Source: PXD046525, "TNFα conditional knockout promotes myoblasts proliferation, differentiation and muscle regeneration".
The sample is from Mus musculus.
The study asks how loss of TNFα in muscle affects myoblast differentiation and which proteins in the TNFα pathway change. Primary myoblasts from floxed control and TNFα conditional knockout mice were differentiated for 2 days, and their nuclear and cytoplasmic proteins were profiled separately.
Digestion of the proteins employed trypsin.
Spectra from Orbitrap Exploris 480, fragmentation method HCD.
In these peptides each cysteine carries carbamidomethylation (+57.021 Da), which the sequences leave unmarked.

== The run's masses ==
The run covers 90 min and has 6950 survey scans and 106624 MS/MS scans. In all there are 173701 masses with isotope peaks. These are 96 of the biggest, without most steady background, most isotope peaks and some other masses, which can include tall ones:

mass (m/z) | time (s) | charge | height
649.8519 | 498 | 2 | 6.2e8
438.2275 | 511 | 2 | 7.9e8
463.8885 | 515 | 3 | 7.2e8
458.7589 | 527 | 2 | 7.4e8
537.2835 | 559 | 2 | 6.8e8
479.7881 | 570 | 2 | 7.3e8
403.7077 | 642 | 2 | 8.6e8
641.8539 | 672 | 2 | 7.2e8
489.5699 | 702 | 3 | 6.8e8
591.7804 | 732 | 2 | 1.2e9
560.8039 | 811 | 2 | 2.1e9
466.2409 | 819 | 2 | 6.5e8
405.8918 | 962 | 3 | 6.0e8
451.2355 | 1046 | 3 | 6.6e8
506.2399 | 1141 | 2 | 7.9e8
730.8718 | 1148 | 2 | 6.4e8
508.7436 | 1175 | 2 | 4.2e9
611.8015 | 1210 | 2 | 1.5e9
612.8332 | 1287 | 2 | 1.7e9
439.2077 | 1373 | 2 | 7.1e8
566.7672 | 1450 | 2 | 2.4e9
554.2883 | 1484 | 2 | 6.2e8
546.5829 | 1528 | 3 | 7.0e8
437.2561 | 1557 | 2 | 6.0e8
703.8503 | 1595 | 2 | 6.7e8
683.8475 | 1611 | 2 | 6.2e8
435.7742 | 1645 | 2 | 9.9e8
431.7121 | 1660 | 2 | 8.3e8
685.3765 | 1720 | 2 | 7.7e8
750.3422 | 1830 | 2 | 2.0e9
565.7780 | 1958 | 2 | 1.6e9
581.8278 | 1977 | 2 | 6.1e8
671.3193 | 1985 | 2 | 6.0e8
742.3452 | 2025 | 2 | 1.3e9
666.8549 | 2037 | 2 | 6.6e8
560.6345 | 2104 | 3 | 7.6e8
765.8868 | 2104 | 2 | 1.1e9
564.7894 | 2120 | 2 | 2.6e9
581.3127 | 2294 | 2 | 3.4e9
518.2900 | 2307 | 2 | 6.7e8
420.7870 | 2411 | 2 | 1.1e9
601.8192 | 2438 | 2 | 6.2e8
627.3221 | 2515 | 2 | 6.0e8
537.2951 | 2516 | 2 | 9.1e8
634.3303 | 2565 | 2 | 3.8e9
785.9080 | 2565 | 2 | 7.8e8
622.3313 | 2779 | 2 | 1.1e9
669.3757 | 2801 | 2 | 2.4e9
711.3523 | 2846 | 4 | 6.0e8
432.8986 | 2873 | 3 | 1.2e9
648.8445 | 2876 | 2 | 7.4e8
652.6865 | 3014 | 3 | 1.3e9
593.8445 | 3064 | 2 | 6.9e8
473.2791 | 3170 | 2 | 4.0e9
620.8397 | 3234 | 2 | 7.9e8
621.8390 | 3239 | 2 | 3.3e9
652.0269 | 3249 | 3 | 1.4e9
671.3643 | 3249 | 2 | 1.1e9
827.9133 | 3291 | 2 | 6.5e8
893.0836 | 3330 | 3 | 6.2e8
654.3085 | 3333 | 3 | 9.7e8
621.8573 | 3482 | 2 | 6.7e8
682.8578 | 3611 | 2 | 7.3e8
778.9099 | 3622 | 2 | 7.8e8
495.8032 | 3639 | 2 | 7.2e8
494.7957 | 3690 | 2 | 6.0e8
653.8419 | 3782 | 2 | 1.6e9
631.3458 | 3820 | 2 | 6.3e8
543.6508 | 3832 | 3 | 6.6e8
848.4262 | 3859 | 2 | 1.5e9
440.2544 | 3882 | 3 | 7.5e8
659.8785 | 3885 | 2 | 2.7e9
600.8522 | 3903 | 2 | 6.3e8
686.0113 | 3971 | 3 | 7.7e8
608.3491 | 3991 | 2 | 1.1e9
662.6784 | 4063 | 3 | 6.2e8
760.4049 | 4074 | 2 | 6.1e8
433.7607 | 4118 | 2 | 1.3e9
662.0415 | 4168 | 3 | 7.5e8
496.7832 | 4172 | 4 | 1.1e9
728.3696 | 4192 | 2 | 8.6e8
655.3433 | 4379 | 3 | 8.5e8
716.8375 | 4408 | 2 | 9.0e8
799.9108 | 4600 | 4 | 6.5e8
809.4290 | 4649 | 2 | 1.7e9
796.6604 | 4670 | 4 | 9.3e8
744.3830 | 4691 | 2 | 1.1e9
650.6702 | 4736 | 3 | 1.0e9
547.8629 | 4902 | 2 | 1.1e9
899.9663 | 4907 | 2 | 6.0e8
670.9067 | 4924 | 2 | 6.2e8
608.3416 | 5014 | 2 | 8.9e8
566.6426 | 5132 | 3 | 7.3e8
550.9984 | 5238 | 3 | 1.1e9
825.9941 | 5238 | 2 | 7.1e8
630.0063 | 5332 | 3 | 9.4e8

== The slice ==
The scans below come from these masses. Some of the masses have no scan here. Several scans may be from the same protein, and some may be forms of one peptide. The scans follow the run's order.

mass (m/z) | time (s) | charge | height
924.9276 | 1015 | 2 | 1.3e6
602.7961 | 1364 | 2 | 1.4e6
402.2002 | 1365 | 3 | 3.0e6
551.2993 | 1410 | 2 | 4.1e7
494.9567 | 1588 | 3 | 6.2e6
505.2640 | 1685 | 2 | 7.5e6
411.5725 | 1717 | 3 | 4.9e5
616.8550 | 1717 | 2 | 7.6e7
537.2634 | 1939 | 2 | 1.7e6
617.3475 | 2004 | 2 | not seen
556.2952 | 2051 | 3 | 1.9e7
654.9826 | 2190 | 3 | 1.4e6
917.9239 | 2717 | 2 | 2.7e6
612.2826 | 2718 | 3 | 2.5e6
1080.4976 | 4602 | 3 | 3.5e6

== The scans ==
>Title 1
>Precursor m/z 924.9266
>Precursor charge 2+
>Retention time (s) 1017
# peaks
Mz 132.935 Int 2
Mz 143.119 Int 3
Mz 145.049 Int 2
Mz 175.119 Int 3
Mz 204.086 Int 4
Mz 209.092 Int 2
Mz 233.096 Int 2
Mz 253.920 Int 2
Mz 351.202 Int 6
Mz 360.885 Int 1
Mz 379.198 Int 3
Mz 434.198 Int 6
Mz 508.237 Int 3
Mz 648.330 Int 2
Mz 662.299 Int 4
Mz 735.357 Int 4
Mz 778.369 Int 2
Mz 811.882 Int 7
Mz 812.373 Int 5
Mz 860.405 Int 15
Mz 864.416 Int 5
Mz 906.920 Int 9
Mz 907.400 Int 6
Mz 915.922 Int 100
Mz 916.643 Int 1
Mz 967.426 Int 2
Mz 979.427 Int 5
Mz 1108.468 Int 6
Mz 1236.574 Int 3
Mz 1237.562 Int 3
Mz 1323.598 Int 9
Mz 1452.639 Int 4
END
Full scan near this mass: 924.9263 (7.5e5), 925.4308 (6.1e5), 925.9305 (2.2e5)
Match: EPGLESKEDESTISGDR
Match confidence: near certain
From: Myosin phosphatase Rho-interacting protein (Mprip, P97434)
Annotation:
  175.119 y1
  209.092 b2-H2O
  379.198 b4-H2O
  434.198 y4
  508.237 b5-H2O
  648.330 y6
  662.299 y12++
  735.357 y7
  811.882 y15++
  860.405 y16++
  864.416 y8
  915.922 precursor-H2O++
  967.426 b9-H2O
  979.427 y9
  1108.468 y10
  1236.574 y11
  1323.598 y12
  1452.639 y13

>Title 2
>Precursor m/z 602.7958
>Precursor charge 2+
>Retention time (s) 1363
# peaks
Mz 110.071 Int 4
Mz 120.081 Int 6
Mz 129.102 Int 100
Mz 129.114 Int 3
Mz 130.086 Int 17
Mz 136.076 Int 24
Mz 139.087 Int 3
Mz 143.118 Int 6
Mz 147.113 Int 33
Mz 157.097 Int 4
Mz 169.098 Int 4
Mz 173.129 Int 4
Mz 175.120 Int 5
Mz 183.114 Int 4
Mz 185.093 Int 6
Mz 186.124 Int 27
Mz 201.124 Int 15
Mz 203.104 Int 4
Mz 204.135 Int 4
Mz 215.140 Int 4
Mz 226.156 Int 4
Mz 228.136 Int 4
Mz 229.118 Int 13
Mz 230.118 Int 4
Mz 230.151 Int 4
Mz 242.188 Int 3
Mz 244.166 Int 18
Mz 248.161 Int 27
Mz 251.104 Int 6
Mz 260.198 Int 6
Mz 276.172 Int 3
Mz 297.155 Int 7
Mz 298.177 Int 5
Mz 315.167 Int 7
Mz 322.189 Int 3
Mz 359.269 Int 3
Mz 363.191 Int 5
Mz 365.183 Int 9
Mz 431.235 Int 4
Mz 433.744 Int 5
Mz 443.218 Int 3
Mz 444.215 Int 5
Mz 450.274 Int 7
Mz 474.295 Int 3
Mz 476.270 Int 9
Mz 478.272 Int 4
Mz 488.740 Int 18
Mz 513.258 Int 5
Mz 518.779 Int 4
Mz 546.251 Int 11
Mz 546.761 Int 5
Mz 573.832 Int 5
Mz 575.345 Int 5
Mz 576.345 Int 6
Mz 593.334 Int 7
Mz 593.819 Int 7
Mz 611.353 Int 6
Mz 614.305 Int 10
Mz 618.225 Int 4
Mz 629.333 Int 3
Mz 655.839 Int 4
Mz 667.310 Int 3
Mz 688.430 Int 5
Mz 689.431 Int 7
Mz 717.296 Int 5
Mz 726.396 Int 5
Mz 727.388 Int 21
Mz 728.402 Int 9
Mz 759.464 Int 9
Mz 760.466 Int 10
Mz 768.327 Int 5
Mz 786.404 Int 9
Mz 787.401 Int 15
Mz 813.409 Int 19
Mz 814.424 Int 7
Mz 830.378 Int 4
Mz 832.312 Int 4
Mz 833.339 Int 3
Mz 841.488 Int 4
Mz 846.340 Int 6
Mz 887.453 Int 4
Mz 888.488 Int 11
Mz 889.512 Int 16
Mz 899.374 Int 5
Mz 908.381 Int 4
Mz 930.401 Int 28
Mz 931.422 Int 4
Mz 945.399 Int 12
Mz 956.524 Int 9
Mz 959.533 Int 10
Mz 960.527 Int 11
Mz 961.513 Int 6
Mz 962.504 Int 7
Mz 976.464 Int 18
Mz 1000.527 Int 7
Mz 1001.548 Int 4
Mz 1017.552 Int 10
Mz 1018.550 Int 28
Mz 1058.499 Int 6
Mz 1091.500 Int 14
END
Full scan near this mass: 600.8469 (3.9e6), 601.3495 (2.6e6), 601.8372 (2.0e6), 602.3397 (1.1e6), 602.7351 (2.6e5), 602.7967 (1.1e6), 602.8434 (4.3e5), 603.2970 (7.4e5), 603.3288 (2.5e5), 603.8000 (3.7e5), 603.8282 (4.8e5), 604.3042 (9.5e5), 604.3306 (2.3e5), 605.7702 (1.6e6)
Match: LN(+0.98)YSDHDVIK
Match confidence: near certain
From: AP-2 complex subunit mu (Ap2m1, P84091)
Annotation:
  110.071 imm(H)
  129.102 y1-H2O
  130.086 y1-NH3
  136.076 imm(Y)
  147.113 y1
  201.124 a2
  229.118 b2
  242.188 y2-H2O
  260.198 y2
  359.269 y3
  474.295 y4
  488.740 y8++
  546.251 y9++
  593.334 y5-H2O
  611.353 y5
  813.409 y7
  846.340 b7
  945.399 b8
  976.464 y8
  1058.499 b9
  1091.500 y9

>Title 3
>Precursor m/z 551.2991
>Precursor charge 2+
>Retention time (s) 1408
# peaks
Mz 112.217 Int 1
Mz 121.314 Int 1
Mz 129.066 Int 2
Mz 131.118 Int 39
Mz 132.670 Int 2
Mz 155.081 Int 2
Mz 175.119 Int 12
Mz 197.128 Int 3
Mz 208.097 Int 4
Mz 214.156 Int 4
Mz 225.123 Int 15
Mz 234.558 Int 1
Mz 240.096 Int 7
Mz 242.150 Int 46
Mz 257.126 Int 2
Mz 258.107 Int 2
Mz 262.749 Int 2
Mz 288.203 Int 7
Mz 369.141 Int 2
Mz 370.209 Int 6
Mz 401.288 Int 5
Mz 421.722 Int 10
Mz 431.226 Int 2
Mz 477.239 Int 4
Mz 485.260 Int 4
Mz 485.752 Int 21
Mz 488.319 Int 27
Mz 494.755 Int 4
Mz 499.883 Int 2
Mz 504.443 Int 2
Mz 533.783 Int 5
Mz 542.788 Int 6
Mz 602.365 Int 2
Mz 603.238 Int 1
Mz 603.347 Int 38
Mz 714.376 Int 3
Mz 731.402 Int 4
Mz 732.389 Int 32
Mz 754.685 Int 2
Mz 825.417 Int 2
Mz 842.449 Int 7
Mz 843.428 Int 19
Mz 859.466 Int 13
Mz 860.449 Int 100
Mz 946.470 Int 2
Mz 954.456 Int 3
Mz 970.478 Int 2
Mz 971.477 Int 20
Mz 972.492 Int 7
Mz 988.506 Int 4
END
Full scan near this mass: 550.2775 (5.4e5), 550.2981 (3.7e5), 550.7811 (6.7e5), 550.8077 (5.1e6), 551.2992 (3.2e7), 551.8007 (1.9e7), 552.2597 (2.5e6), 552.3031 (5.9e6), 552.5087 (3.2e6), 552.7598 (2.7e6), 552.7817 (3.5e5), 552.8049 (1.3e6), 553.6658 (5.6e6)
Match: LQEENSILR
Match confidence: near certain
From: Ninein (Nin, Q61043)
Annotation:
  175.119 y1
  214.156 a2
  225.123 b2-NH3
  240.096 internal QE-H2O
  242.150 b2
  258.107 internal QE
  288.203 y2
  401.288 y3
  421.722 y7-H2O++
  485.752 y8-H2O++
  488.319 y4
  494.755 y8++
  542.788 precursor-NH3++
  602.365 y5
  714.376 y6-NH3
  731.402 y6
  843.428 y7-NH3
  860.449 y7
  971.477 y8-NH3
  988.506 y8

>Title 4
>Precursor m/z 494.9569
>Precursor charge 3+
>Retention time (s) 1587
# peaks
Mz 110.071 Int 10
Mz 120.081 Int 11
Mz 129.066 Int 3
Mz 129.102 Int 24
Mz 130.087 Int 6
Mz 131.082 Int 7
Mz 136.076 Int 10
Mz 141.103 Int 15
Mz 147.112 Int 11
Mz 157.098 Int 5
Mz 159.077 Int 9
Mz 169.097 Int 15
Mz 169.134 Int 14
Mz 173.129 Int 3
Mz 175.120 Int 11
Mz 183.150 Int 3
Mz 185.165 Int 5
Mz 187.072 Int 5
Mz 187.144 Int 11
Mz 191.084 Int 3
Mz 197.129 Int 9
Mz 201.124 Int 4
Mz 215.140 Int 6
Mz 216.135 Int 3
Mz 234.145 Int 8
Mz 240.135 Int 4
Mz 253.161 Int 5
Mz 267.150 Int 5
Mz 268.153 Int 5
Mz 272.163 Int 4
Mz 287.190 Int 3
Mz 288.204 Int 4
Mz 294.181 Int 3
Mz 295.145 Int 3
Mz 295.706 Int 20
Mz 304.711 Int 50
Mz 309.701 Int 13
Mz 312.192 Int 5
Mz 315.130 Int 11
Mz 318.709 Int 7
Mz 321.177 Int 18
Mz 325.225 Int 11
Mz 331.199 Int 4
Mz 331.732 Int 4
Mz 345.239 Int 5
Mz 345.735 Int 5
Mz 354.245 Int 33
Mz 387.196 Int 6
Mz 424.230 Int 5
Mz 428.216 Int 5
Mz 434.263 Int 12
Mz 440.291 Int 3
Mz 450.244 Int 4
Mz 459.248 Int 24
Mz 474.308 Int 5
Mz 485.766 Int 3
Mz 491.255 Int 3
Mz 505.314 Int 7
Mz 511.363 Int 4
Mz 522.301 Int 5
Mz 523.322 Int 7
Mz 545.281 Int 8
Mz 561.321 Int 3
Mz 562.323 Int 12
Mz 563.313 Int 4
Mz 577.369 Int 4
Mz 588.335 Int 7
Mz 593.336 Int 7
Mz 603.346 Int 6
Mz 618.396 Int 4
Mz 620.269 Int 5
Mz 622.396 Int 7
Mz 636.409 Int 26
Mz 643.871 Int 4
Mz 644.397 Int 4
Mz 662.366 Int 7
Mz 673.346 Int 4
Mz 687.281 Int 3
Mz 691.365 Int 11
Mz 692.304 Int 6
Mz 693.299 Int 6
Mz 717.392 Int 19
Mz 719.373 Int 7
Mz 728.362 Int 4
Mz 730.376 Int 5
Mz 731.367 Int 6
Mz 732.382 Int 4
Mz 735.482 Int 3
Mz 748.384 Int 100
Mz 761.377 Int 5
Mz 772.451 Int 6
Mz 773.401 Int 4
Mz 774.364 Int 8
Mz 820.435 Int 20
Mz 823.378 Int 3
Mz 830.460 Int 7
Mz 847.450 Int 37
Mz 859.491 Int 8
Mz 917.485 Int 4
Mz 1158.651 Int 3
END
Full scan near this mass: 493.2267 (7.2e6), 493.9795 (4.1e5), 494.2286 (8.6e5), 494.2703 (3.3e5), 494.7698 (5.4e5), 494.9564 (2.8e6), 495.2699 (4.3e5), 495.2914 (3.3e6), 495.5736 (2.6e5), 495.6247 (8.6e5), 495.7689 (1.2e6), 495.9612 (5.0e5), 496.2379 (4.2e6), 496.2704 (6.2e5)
Match: PVKPTIVGEQISSK
Match confidence: near certain
From: tRNA (guanine(27)-N(2))-dimethyltransferase (Trmt1l, A2RSY6)
Annotation:
  129.102 y1-H2O
  130.087 y1-NH3
  147.112 y1
  169.134 a2
  197.129 b2
  216.135 y2-H2O
  234.145 y2
  253.161 b5-H2O++
  294.181 internal PTI-H2O
  309.701 b6-H2O++
  312.192 internal PTI
  315.130 internal GEQ
  318.709 b6++
  321.177 y3
  325.225 b3
  424.230 y8++
  428.216 internal GEQI
  434.263 y4
  505.314 b5-H2O
  523.322 b5
  562.323 y5
  618.396 b6-H2O
  636.409 b6
  643.871 y12++
  673.346 y6-H2O
  691.365 y6
  730.376 y7-H2O
  731.367 y7-NH3
  735.482 b7
  748.384 y7
  847.450 y8
  1158.651 y11

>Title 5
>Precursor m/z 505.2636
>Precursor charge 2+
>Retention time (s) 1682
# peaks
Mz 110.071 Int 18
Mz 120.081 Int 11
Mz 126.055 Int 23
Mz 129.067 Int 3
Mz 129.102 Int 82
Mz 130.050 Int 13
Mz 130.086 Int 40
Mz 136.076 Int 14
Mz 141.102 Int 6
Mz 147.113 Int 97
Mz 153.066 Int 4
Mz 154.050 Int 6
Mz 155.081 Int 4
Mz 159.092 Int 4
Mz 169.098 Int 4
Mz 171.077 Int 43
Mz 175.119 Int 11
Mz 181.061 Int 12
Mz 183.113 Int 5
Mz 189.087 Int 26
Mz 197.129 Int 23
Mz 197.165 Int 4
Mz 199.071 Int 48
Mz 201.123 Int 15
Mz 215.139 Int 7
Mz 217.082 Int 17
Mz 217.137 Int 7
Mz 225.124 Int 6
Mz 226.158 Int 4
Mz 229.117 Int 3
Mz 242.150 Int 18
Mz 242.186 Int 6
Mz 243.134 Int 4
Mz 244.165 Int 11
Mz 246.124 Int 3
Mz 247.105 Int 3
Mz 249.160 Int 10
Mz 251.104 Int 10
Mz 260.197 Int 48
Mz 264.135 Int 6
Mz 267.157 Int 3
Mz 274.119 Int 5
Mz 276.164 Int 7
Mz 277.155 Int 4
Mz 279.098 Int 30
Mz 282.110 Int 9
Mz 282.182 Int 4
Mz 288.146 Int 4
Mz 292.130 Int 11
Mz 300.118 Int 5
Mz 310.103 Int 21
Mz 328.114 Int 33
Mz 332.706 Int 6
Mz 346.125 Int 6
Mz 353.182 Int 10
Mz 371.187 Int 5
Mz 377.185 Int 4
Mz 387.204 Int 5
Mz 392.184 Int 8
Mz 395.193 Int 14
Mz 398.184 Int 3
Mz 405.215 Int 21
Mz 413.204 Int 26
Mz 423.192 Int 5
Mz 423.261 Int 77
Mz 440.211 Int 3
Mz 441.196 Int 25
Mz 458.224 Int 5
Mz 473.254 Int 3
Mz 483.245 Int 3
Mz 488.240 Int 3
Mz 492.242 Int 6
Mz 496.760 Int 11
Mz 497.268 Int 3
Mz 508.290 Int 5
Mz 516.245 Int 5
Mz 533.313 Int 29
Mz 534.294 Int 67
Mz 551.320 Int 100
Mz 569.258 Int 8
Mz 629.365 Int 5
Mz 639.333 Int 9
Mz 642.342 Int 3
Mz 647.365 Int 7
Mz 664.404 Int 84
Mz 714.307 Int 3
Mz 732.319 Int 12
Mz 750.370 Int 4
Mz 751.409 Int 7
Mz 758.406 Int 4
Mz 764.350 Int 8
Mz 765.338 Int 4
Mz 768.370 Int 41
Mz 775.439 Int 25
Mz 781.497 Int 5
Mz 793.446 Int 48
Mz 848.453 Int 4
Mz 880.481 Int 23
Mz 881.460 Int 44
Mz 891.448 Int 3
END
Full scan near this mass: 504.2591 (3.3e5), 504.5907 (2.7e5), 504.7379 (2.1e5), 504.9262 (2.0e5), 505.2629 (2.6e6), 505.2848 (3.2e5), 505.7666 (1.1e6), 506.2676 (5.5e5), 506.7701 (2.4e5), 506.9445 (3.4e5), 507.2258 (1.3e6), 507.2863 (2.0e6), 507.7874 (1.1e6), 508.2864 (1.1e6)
Match: ESEIQYLK
Match confidence: near certain
From: Myosin phosphatase Rho-interacting protein (Mprip, P97434)
Annotation:
  129.102 y1-H2O
  130.086 y1-NH3
  136.076 imm(Y)
  147.113 y1
  189.087 a2
  199.071 b2-H2O
  215.139 internal EI-CO
  217.082 b2
  225.124 internal EI-H2O
  242.150 internal IQ
  242.186 y2-H2O
  243.134 internal EI
  249.160 internal YL-CO
  260.197 y2
  264.135 internal QY-CO
  276.164 y4++
  277.155 internal YL
  292.130 internal QY
  328.114 b3-H2O
  332.706 y5++
  346.125 b3
  405.215 internal IQY
  423.261 y3
  441.196 b4-H2O
  458.224 internal SEIQ
  533.313 y4-H2O
  534.294 y4-NH3
  551.320 y4
  569.258 b5-H2O
  664.404 y5
  732.319 b6-H2O
  775.439 y6-H2O
  793.446 y6
  880.481 y7

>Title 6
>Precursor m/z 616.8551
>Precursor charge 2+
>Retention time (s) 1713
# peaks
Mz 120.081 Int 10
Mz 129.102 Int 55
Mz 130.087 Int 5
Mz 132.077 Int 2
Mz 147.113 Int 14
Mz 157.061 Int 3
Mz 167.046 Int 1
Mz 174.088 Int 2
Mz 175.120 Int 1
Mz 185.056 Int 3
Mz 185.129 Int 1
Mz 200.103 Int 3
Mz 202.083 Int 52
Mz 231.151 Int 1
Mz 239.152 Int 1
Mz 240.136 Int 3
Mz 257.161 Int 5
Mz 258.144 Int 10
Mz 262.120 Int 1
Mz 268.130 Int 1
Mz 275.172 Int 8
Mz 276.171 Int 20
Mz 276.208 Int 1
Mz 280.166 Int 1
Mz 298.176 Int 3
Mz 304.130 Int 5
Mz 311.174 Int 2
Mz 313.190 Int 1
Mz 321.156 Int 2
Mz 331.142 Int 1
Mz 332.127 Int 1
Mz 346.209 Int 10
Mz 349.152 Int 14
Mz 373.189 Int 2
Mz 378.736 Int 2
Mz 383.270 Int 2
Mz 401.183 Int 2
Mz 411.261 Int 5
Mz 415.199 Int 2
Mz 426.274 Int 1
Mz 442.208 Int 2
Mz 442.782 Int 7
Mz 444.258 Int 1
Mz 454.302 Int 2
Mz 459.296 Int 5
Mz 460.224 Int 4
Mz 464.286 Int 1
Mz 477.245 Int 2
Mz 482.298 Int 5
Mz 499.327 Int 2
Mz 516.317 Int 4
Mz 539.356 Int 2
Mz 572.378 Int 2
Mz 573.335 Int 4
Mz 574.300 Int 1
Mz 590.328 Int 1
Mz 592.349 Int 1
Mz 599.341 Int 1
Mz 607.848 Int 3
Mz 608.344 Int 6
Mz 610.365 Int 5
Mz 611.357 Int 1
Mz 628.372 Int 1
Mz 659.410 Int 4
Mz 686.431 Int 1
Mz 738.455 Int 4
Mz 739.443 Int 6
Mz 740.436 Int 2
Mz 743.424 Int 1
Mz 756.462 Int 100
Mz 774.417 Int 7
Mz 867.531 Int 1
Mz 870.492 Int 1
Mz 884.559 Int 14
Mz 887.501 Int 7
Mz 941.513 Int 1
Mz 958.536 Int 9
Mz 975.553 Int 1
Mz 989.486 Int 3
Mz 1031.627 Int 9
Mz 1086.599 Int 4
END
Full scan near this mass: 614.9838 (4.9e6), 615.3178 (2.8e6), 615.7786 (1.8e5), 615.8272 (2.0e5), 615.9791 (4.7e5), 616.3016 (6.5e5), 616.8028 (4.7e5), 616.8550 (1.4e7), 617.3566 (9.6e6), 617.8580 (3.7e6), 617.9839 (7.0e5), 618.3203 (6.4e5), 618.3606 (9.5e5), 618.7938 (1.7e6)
Match: SNFKPSLLAQK
Match confidence: near certain
From: AP-2 complex subunit mu (Ap2m1, P84091)
Annotation:
  120.081 imm(F)
  129.102 y1-H2O
  130.087 y1-NH3
  147.113 y1
  174.088 a2
  185.056 b2-NH3
  185.129 internal LA
  200.103 internal AQ
  202.083 b2
  257.161 y2-H2O
  258.144 y2-NH3
  262.120 internal NF
  275.172 y2
  276.171 internal FK
  280.166 internal PSL-H2O
  298.176 internal PSL
  313.190 internal KPS
  321.156 a3
  331.142 b3-H2O
  332.127 b3-NH3
  346.209 y3
  349.152 b3
  378.736 y7++
  411.261 internal PSLL
  426.274 internal KPSL
  442.782 y8++
  444.258 b8++
  459.296 y4
  460.224 b4-NH3
  477.245 b4
  482.298 internal PSLLA
  516.317 y9++
  572.378 y5
  573.335 y10++
  574.300 b5
  607.848 precursor-H2O++
  608.344 precursor-NH3++
  659.410 y6
  738.455 y7-H2O
  739.443 y7-NH3
  756.462 y7
  774.417 b7
  867.531 y8-NH3
  884.559 y8
  887.501 b8
  941.513 b9-NH3
  958.536 b9
  1031.627 y9
  1086.599 b10

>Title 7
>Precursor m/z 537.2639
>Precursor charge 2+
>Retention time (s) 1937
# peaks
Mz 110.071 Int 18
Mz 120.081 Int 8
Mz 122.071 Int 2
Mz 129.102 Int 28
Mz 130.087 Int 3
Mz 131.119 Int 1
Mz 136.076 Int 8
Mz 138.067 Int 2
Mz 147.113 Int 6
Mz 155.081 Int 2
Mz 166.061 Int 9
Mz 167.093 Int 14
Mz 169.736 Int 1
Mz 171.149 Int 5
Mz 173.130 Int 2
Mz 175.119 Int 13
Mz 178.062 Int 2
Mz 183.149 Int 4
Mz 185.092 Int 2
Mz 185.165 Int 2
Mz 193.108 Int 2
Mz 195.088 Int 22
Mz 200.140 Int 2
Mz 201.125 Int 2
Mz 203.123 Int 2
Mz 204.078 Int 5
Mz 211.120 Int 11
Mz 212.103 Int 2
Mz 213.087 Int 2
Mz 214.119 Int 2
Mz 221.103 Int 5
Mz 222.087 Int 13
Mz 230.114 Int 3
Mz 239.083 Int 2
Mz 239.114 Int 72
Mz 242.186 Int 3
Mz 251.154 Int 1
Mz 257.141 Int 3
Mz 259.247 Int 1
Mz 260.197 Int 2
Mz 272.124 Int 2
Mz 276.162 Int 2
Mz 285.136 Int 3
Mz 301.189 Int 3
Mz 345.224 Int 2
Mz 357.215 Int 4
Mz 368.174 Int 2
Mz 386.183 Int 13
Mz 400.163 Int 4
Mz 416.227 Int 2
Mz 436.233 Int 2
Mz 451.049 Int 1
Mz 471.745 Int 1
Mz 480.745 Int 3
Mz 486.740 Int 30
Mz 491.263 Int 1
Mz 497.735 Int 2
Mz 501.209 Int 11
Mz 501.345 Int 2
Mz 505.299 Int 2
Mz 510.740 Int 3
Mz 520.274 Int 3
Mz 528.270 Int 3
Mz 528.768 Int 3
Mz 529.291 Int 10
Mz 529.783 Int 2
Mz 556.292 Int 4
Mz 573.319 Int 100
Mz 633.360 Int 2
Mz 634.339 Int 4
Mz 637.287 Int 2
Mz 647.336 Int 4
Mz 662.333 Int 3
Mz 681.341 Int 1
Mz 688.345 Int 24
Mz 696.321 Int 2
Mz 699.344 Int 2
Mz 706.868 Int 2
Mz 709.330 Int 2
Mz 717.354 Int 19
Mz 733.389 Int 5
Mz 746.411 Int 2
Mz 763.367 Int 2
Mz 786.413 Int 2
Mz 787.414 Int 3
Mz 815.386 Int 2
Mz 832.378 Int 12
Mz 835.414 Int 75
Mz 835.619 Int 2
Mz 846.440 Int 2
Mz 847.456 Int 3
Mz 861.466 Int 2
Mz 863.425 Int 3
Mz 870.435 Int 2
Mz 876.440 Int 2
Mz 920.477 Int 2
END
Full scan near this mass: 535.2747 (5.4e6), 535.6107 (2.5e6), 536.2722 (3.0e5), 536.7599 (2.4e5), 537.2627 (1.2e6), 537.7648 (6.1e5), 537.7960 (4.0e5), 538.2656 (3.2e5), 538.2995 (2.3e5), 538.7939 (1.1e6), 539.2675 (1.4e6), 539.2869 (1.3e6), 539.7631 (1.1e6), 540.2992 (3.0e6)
Match: THFDPMGIR
Match confidence: near certain
From: tRNA (guanine(27)-N(2))-dimethyltransferase (Trmt1l, A2RSY6)
Annotation:
  110.071 imm(H)
  120.081 imm(F)
  175.119 y1
  185.092 internal DP-CO
  211.120 a2
  213.087 internal DP
  221.103 b2-H2O
  239.114 b2
  257.141 internal HF-CO
  285.136 internal HF
  345.224 y3
  368.174 b3-H2O
  386.183 b3
  400.163 internal HFD
  486.740 y8++
  501.209 b4
  556.292 y5-NH3
  573.319 y5
  688.345 y6
  835.414 y7

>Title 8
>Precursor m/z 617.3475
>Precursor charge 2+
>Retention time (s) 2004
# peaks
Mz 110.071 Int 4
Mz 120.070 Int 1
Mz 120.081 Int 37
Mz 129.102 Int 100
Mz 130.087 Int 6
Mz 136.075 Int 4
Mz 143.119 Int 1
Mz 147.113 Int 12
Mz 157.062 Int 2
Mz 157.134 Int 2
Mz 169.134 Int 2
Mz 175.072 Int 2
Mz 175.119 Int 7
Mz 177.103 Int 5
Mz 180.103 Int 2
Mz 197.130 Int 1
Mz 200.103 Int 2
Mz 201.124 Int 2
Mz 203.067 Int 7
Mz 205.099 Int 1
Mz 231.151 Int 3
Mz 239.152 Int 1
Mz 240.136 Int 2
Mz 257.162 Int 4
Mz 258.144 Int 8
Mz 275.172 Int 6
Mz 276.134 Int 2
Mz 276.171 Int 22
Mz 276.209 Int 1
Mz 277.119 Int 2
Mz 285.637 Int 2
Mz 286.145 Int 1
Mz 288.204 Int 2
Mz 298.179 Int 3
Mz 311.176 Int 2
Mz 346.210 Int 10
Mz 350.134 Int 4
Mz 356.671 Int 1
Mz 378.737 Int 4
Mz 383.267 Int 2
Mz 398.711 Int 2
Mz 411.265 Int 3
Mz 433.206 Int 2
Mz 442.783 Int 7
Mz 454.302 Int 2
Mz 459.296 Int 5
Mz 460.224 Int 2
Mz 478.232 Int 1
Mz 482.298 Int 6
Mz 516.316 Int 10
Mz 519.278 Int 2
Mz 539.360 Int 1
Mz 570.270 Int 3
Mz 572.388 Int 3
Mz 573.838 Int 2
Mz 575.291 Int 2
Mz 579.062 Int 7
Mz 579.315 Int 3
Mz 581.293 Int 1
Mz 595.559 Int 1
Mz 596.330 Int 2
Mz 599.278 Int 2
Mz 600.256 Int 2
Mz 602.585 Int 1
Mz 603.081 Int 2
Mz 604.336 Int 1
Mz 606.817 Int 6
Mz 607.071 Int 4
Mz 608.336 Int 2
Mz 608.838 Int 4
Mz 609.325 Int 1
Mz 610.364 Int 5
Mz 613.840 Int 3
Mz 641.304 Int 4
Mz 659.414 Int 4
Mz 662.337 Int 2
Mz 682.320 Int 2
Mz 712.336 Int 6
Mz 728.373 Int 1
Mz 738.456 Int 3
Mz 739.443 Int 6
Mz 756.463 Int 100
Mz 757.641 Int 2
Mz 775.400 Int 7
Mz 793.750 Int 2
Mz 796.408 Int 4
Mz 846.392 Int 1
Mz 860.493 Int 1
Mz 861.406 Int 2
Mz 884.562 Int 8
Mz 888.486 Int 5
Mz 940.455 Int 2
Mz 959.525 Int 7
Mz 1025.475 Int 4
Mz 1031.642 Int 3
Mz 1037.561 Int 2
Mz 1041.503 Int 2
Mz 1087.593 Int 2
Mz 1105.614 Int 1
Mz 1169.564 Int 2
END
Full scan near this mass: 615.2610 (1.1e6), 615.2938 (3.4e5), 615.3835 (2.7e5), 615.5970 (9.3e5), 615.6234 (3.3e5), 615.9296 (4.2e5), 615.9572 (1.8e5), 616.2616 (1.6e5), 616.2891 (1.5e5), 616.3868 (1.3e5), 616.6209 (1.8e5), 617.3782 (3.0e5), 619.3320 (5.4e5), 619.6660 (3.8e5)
Compared with scan 6, the neutral mass is about 0.98 Da heavier. Recurring here: that scan's y4, y6, y7, y7++, y8, y8++, y9 and y9++. Moved by the same mass: that scan's b2 to 203.067, b3 to 350.134, b4 to 478.232, b5 to 575.291, b7 to 775.400.
Match: SN(+0.98)FKPSLLAQK
Match confidence: near certain
From: AP-2 complex subunit mu (Ap2m1, P84091)
Annotation:
  120.081 imm(F)
  129.102 y1-H2O
  130.087 y1-NH3
  147.113 y1
  175.072 a2
  200.103 internal AQ
  201.124 internal SL
  203.067 b2
  257.162 y2-H2O
  258.144 y2-NH3
  275.172 y2
  276.171 internal FK
  298.179 internal PSL
  346.210 y3
  350.134 b3
  378.737 y7++
  411.265 internal PSLL
  442.783 y8++
  459.296 y4
  460.224 b4-H2O
  478.232 b4
  482.298 internal PSLLA
  516.316 y9++
  573.838 y10++
  575.291 b5
  608.336 precursor-H2O++
  608.838 precursor-NH3++
  659.414 y6
  738.456 y7-H2O
  739.443 y7-NH3
  756.463 y7
  775.400 b7
  860.493 a8
  884.562 y8
  888.486 b8
  959.525 b9
  1031.642 y9
  1087.593 b10

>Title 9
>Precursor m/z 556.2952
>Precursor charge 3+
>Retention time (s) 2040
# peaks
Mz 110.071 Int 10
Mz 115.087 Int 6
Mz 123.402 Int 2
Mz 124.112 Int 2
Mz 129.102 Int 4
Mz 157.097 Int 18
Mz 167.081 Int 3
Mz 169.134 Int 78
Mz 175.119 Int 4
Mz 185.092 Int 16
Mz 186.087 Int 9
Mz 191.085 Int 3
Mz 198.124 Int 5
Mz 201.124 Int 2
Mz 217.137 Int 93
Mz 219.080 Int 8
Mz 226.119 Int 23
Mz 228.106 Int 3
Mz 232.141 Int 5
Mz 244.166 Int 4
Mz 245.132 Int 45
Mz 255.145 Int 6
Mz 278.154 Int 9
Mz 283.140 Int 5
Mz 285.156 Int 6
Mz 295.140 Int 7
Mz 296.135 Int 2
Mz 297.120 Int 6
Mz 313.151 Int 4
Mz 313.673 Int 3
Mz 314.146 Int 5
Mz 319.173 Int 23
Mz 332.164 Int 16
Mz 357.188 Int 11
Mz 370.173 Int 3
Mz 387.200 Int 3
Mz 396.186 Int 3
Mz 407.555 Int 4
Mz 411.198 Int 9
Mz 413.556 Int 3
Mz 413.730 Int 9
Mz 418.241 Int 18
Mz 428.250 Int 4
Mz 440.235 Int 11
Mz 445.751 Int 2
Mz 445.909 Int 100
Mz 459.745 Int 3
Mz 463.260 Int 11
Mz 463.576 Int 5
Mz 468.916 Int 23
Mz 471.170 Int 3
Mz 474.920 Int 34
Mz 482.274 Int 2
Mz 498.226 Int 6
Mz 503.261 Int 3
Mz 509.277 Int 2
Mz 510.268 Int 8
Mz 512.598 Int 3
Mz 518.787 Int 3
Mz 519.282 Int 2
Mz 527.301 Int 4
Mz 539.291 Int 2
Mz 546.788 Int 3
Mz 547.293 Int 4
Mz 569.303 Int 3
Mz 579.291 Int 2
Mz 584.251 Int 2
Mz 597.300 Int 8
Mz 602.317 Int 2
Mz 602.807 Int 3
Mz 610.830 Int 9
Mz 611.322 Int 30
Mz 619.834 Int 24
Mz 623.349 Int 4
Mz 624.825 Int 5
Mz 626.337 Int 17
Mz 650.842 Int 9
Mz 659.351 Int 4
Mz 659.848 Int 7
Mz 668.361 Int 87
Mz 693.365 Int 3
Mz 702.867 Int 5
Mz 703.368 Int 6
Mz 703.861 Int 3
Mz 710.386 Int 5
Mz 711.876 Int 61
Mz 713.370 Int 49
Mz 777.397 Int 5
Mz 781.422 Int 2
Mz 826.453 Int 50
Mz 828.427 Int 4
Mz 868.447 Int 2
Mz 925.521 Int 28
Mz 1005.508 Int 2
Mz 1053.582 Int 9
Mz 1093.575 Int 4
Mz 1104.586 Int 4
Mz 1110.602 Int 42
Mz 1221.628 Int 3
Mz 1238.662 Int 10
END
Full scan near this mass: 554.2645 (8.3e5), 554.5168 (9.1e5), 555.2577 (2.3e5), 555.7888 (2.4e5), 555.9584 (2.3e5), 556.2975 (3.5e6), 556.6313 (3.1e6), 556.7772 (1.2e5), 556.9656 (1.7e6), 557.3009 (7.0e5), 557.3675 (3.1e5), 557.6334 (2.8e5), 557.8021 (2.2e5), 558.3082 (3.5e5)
Match: LMSPQGQVLSAHVSGR
Match confidence: near certain
From: AP-2 complex subunit mu (Ap2m1, P84091)
Annotation:
  110.071 imm(H)
  157.097 internal SP-CO
  167.081 internal SP-H2O
  175.119 y1
  185.092 internal SP
  186.087 internal QG
  191.085 internal MS-CO
  198.124 internal PQ-CO
  201.124 internal LS
  217.137 a2
  219.080 internal MS
  226.119 internal PQ
  232.141 y2
  245.132 b2
  278.154 y5++
  283.140 internal PQG
  285.156 internal GQV
  295.140 internal SPQ-H2O
  296.135 internal SAH
  313.151 internal SPQ
  313.673 y6++
  314.146 internal QGQ
  319.173 y3
  332.164 b3
  357.188 y7++
  370.173 internal SPQG
  411.198 internal PQGQ
  413.730 y8++
  418.241 y4
  428.250 internal QVLS
  445.909 y13+++
  463.260 y9++
  474.920 y14+++
  510.268 internal PQGQV
  547.293 y11-NH3++
  610.830 y12-H2O++
  611.322 y12-NH3++
  619.834 y12++
  623.349 internal PQGQVL
  626.337 y6
  659.351 y13-H2O++
  659.848 y13-NH3++
  668.361 y13++
  702.867 y14-H2O++
  703.368 y14-NH3++
  711.876 y14++
  713.370 y7
  777.397 y15++
  826.453 y8
  925.521 y9
  1053.582 y10
  1093.575 y11-NH3
  1110.602 y11
  1221.628 y12-NH3
  1238.662 y12

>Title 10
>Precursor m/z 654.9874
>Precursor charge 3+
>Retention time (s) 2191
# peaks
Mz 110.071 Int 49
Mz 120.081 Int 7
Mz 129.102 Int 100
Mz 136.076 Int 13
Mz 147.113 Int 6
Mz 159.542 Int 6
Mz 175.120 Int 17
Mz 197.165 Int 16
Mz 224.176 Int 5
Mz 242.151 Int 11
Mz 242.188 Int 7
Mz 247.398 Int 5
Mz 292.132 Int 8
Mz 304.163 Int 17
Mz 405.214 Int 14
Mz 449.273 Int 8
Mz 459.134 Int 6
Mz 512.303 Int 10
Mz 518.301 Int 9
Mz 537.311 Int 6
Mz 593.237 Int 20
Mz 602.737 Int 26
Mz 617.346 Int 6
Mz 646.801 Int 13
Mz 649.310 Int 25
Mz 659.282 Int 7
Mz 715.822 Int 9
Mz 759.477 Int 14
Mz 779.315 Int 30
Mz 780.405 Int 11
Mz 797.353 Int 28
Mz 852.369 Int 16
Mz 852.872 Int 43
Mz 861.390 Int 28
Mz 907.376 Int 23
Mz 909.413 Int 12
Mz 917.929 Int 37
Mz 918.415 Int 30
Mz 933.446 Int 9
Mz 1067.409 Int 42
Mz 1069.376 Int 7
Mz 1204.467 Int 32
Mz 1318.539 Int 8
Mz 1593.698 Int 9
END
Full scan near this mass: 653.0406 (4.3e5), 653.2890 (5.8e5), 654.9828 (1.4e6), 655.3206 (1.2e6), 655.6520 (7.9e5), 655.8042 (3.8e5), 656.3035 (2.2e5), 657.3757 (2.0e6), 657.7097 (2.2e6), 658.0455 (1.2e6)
Match: KIQYLIHCQWCEER
Match confidence: very likely
From: tRNA (guanine(27)-N(2))-dimethyltransferase (Trmt1l, A2RSY6)
Annotation:
  110.071 imm(H)
  136.076 imm(Y)
  175.120 y1
  224.176 b2-H2O
  242.151 internal IQ
  242.188 b2
  292.132 internal QY
  304.163 y2
  405.214 internal IQY
  518.301 internal IQYL
  593.237 y4
  602.737 y8++
  649.310 precursor-NH3+++
  659.282 y9++
  715.822 y10++
  759.477 b6
  779.315 y5
  797.353 y11++
  852.872 y12-NH3++
  861.390 y12++
  907.376 y6
  909.413 y13-NH3++
  917.929 y13++
  1067.409 y7
  1204.467 y8
  1593.698 y11

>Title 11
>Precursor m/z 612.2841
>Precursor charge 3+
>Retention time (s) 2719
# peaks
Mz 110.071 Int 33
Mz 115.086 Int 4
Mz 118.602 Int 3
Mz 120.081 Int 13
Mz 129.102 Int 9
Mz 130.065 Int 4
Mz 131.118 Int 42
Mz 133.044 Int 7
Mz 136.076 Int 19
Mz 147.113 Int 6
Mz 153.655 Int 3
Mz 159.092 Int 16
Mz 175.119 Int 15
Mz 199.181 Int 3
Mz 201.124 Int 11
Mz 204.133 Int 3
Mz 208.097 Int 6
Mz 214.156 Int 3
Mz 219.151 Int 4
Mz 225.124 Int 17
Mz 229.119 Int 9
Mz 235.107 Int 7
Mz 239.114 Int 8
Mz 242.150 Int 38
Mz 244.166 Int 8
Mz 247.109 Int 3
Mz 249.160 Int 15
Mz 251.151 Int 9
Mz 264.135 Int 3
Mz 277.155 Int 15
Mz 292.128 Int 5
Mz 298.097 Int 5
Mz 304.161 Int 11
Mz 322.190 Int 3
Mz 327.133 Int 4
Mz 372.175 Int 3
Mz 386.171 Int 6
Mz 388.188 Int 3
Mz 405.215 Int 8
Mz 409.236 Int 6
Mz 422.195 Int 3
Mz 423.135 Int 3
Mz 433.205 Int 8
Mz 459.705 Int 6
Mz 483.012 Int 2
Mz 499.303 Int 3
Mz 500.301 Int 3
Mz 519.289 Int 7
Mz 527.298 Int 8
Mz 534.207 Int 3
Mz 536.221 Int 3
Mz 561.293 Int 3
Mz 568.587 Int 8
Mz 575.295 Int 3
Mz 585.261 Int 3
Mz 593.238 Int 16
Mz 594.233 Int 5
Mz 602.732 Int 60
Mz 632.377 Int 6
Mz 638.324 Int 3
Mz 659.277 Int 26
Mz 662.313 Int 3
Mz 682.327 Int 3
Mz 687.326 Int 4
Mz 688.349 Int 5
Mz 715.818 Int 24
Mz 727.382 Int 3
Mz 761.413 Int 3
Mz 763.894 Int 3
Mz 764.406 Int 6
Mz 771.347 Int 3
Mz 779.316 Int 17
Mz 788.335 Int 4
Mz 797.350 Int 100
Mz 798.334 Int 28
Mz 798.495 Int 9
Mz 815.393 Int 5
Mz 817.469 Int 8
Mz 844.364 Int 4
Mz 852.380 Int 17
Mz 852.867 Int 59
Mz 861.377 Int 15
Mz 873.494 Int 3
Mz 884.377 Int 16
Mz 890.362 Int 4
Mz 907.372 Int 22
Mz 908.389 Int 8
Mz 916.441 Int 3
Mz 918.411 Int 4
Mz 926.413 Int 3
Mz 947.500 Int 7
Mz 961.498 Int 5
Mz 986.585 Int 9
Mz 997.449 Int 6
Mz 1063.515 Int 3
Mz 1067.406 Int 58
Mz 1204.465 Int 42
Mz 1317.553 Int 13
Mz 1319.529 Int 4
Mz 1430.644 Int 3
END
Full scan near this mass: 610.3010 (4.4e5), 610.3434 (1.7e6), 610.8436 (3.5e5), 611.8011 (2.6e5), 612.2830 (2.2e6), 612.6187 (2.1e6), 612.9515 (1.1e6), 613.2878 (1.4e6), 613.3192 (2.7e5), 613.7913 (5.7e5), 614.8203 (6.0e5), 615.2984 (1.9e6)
Relative to scan 10, this peptide measures about 128.11 Da lighter. Shared peaks include scan 10's y6, y7, y8, y8++, y9++, y10++, y11++ and y12++.
Match: IQYLIHCQWCEER
Match confidence: near certain
From: tRNA (guanine(27)-N(2))-dimethyltransferase (Trmt1l, A2RSY6)
Annotation:
  110.071 imm(H)
  133.044 imm(C(cam))
  136.076 imm(Y)
  159.092 imm(W)
  175.119 y1
  208.097 y3-H2O++
  214.156 a2
  225.124 b2-NH3
  242.150 b2
  249.160 internal YL-CO
  251.151 internal IH
  264.135 internal QY-CO
  277.155 internal YL
  292.128 internal QY
  298.097 internal HC
  304.161 y2
  388.188 b3-NH3
  405.215 b3
  433.205 y3
  527.298 internal YLIH
  534.207 y7++
  593.238 y4
  602.732 y8++
  659.277 y9++
  715.818 y10++
  779.316 y5
  797.350 y11++
  852.380 y12-H2O++
  852.867 y12-NH3++
  861.377 y12++
  907.372 y6
  1067.406 y7
  1204.465 y8
  1317.553 y9
  1430.644 y10
Probable co-eluting peptide: HFHYWFVESQNDPK (3+), giving y1 147.113, y2 244.166, b3 422.195, b4 585.261, y8 916.441, b6 918.411

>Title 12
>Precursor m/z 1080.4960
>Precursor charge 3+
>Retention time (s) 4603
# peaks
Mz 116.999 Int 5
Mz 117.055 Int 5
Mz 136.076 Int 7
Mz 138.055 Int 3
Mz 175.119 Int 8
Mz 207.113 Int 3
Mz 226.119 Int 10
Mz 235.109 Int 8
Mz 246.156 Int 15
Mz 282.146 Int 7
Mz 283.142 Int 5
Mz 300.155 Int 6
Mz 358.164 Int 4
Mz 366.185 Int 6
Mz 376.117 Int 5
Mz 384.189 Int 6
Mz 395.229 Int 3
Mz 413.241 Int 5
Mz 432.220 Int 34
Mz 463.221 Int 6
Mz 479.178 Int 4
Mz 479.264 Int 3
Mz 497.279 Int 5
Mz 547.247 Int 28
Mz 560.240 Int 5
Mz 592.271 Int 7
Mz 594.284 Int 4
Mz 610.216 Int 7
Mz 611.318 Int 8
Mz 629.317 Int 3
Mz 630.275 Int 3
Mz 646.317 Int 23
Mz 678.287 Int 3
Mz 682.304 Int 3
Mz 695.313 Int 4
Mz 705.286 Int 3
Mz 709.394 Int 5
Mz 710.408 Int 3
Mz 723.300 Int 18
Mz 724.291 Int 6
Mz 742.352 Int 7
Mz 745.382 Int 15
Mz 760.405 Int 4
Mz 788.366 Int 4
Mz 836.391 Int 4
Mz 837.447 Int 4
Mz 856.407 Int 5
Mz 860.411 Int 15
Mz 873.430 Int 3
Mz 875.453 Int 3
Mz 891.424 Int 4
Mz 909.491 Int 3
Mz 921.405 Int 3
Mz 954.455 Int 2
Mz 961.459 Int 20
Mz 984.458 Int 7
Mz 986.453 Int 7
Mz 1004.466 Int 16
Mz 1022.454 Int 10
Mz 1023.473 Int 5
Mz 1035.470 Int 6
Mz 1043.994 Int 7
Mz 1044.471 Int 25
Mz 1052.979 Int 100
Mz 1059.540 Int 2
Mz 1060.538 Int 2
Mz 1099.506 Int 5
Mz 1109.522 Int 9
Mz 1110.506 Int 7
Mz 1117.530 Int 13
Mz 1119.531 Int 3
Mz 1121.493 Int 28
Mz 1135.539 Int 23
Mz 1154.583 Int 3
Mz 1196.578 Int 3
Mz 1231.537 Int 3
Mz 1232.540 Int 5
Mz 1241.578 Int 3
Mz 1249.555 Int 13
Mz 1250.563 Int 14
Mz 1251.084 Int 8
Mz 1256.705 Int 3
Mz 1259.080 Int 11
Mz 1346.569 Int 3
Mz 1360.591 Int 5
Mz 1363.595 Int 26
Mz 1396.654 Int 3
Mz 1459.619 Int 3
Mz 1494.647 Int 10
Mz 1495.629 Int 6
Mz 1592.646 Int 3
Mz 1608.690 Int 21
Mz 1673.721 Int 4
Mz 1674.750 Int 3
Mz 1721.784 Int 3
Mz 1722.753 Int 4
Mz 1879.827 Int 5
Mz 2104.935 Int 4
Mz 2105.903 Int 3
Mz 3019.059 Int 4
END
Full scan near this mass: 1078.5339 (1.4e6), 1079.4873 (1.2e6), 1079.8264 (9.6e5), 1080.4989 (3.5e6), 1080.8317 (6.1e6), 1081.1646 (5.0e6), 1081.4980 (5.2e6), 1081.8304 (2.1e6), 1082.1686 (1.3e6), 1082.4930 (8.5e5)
Match: YALDEMPTTLPQGTINMNQCTDVVDGEAR
Match confidence: near certain
From: Myosin phosphatase Rho-interacting protein (Mprip, P97434)
Annotation:
  136.076 imm(Y)
  175.119 y1
  207.113 a2
  226.119 internal PQ
  235.109 b2
  246.156 y2
  283.142 internal PQG
  300.155 internal ALD
  358.164 internal LDE
  376.117 internal DEM
  384.189 internal PQGT
  413.241 internal PTTL
  432.220 y4
  463.221 b4
  547.247 y5
  592.271 b5
  611.318 internal PQGTIN
  646.317 y6
  682.304 y12++
  695.313 a6
  705.286 b6-H2O
  723.300 b6
  745.382 y7
  860.411 y8
  921.405 b8
  961.459 y9
  1004.466 y18++
  1022.454 b9
  1044.471 y19-NH3++
  1052.979 y19++
  1109.522 y20++
  1117.530 b10-H2O
  1121.493 y10
  1135.539 b10
  1231.537 y11-H2O
  1232.540 y11-NH3
  1249.555 y11
  1250.563 y23-NH3++
  1259.080 y23++
  1346.569 y12-NH3
  1363.595 y12
  1494.647 y13
  1608.690 y14
  1721.784 y15
  1879.827 y17
  2104.935 y19

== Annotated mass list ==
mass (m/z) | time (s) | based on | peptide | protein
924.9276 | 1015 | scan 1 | EPGLESKEDESTISGDR | Mprip
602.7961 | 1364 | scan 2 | LN(+0.98)YSDHDVIK | Ap2m1
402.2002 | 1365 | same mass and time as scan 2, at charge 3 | LN(+0.98)YSDHDVIK | Ap2m1
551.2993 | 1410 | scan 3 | LQEENSILR | Nin
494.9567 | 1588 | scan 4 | PVKPTIVGEQISSK | Trmt1l
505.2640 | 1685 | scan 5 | ESEIQYLK | Mprip
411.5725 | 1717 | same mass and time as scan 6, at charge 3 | SNFKPSLLAQK | Ap2m1
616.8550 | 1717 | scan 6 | SNFKPSLLAQK | Ap2m1
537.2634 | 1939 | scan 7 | THFDPMGIR | Trmt1l
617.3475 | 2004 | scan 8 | SN(+0.98)FKPSLLAQK | Ap2m1
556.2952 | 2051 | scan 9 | LMSPQGQVLSAHVSGR | Ap2m1
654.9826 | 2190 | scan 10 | KIQYLIHCQWCEER | Trmt1l
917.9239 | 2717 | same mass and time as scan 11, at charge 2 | IQYLIHCQWCEER | Trmt1l
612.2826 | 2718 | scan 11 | IQYLIHCQWCEER | Trmt1l
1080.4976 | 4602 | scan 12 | YALDEMPTTLPQGTINMNQCTDVVDGEAR | Mprip

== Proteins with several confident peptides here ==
- Scans 1, 5 and 12: 3 peptides of Myosin phosphatase Rho-interacting protein (Mprip, P97434). These scans cover residues 84-112, 239-255 and 909-916 of its 1024 residues.
- Scans 2, 6, 8 and 9: 3 peptides of AP-2 complex subunit mu (Ap2m1, P84091). These scans cover residues 184-199, 309-319 and 411-420 of its 435 residues.
- Scans 4, 7, 10 and 11: 4 peptides of tRNA (guanine(27)-N(2))-dimethyltransferase (Trmt1l, A2RSY6). These scans cover residues 163-176, 476-489 and 663-671 of its 728 residues.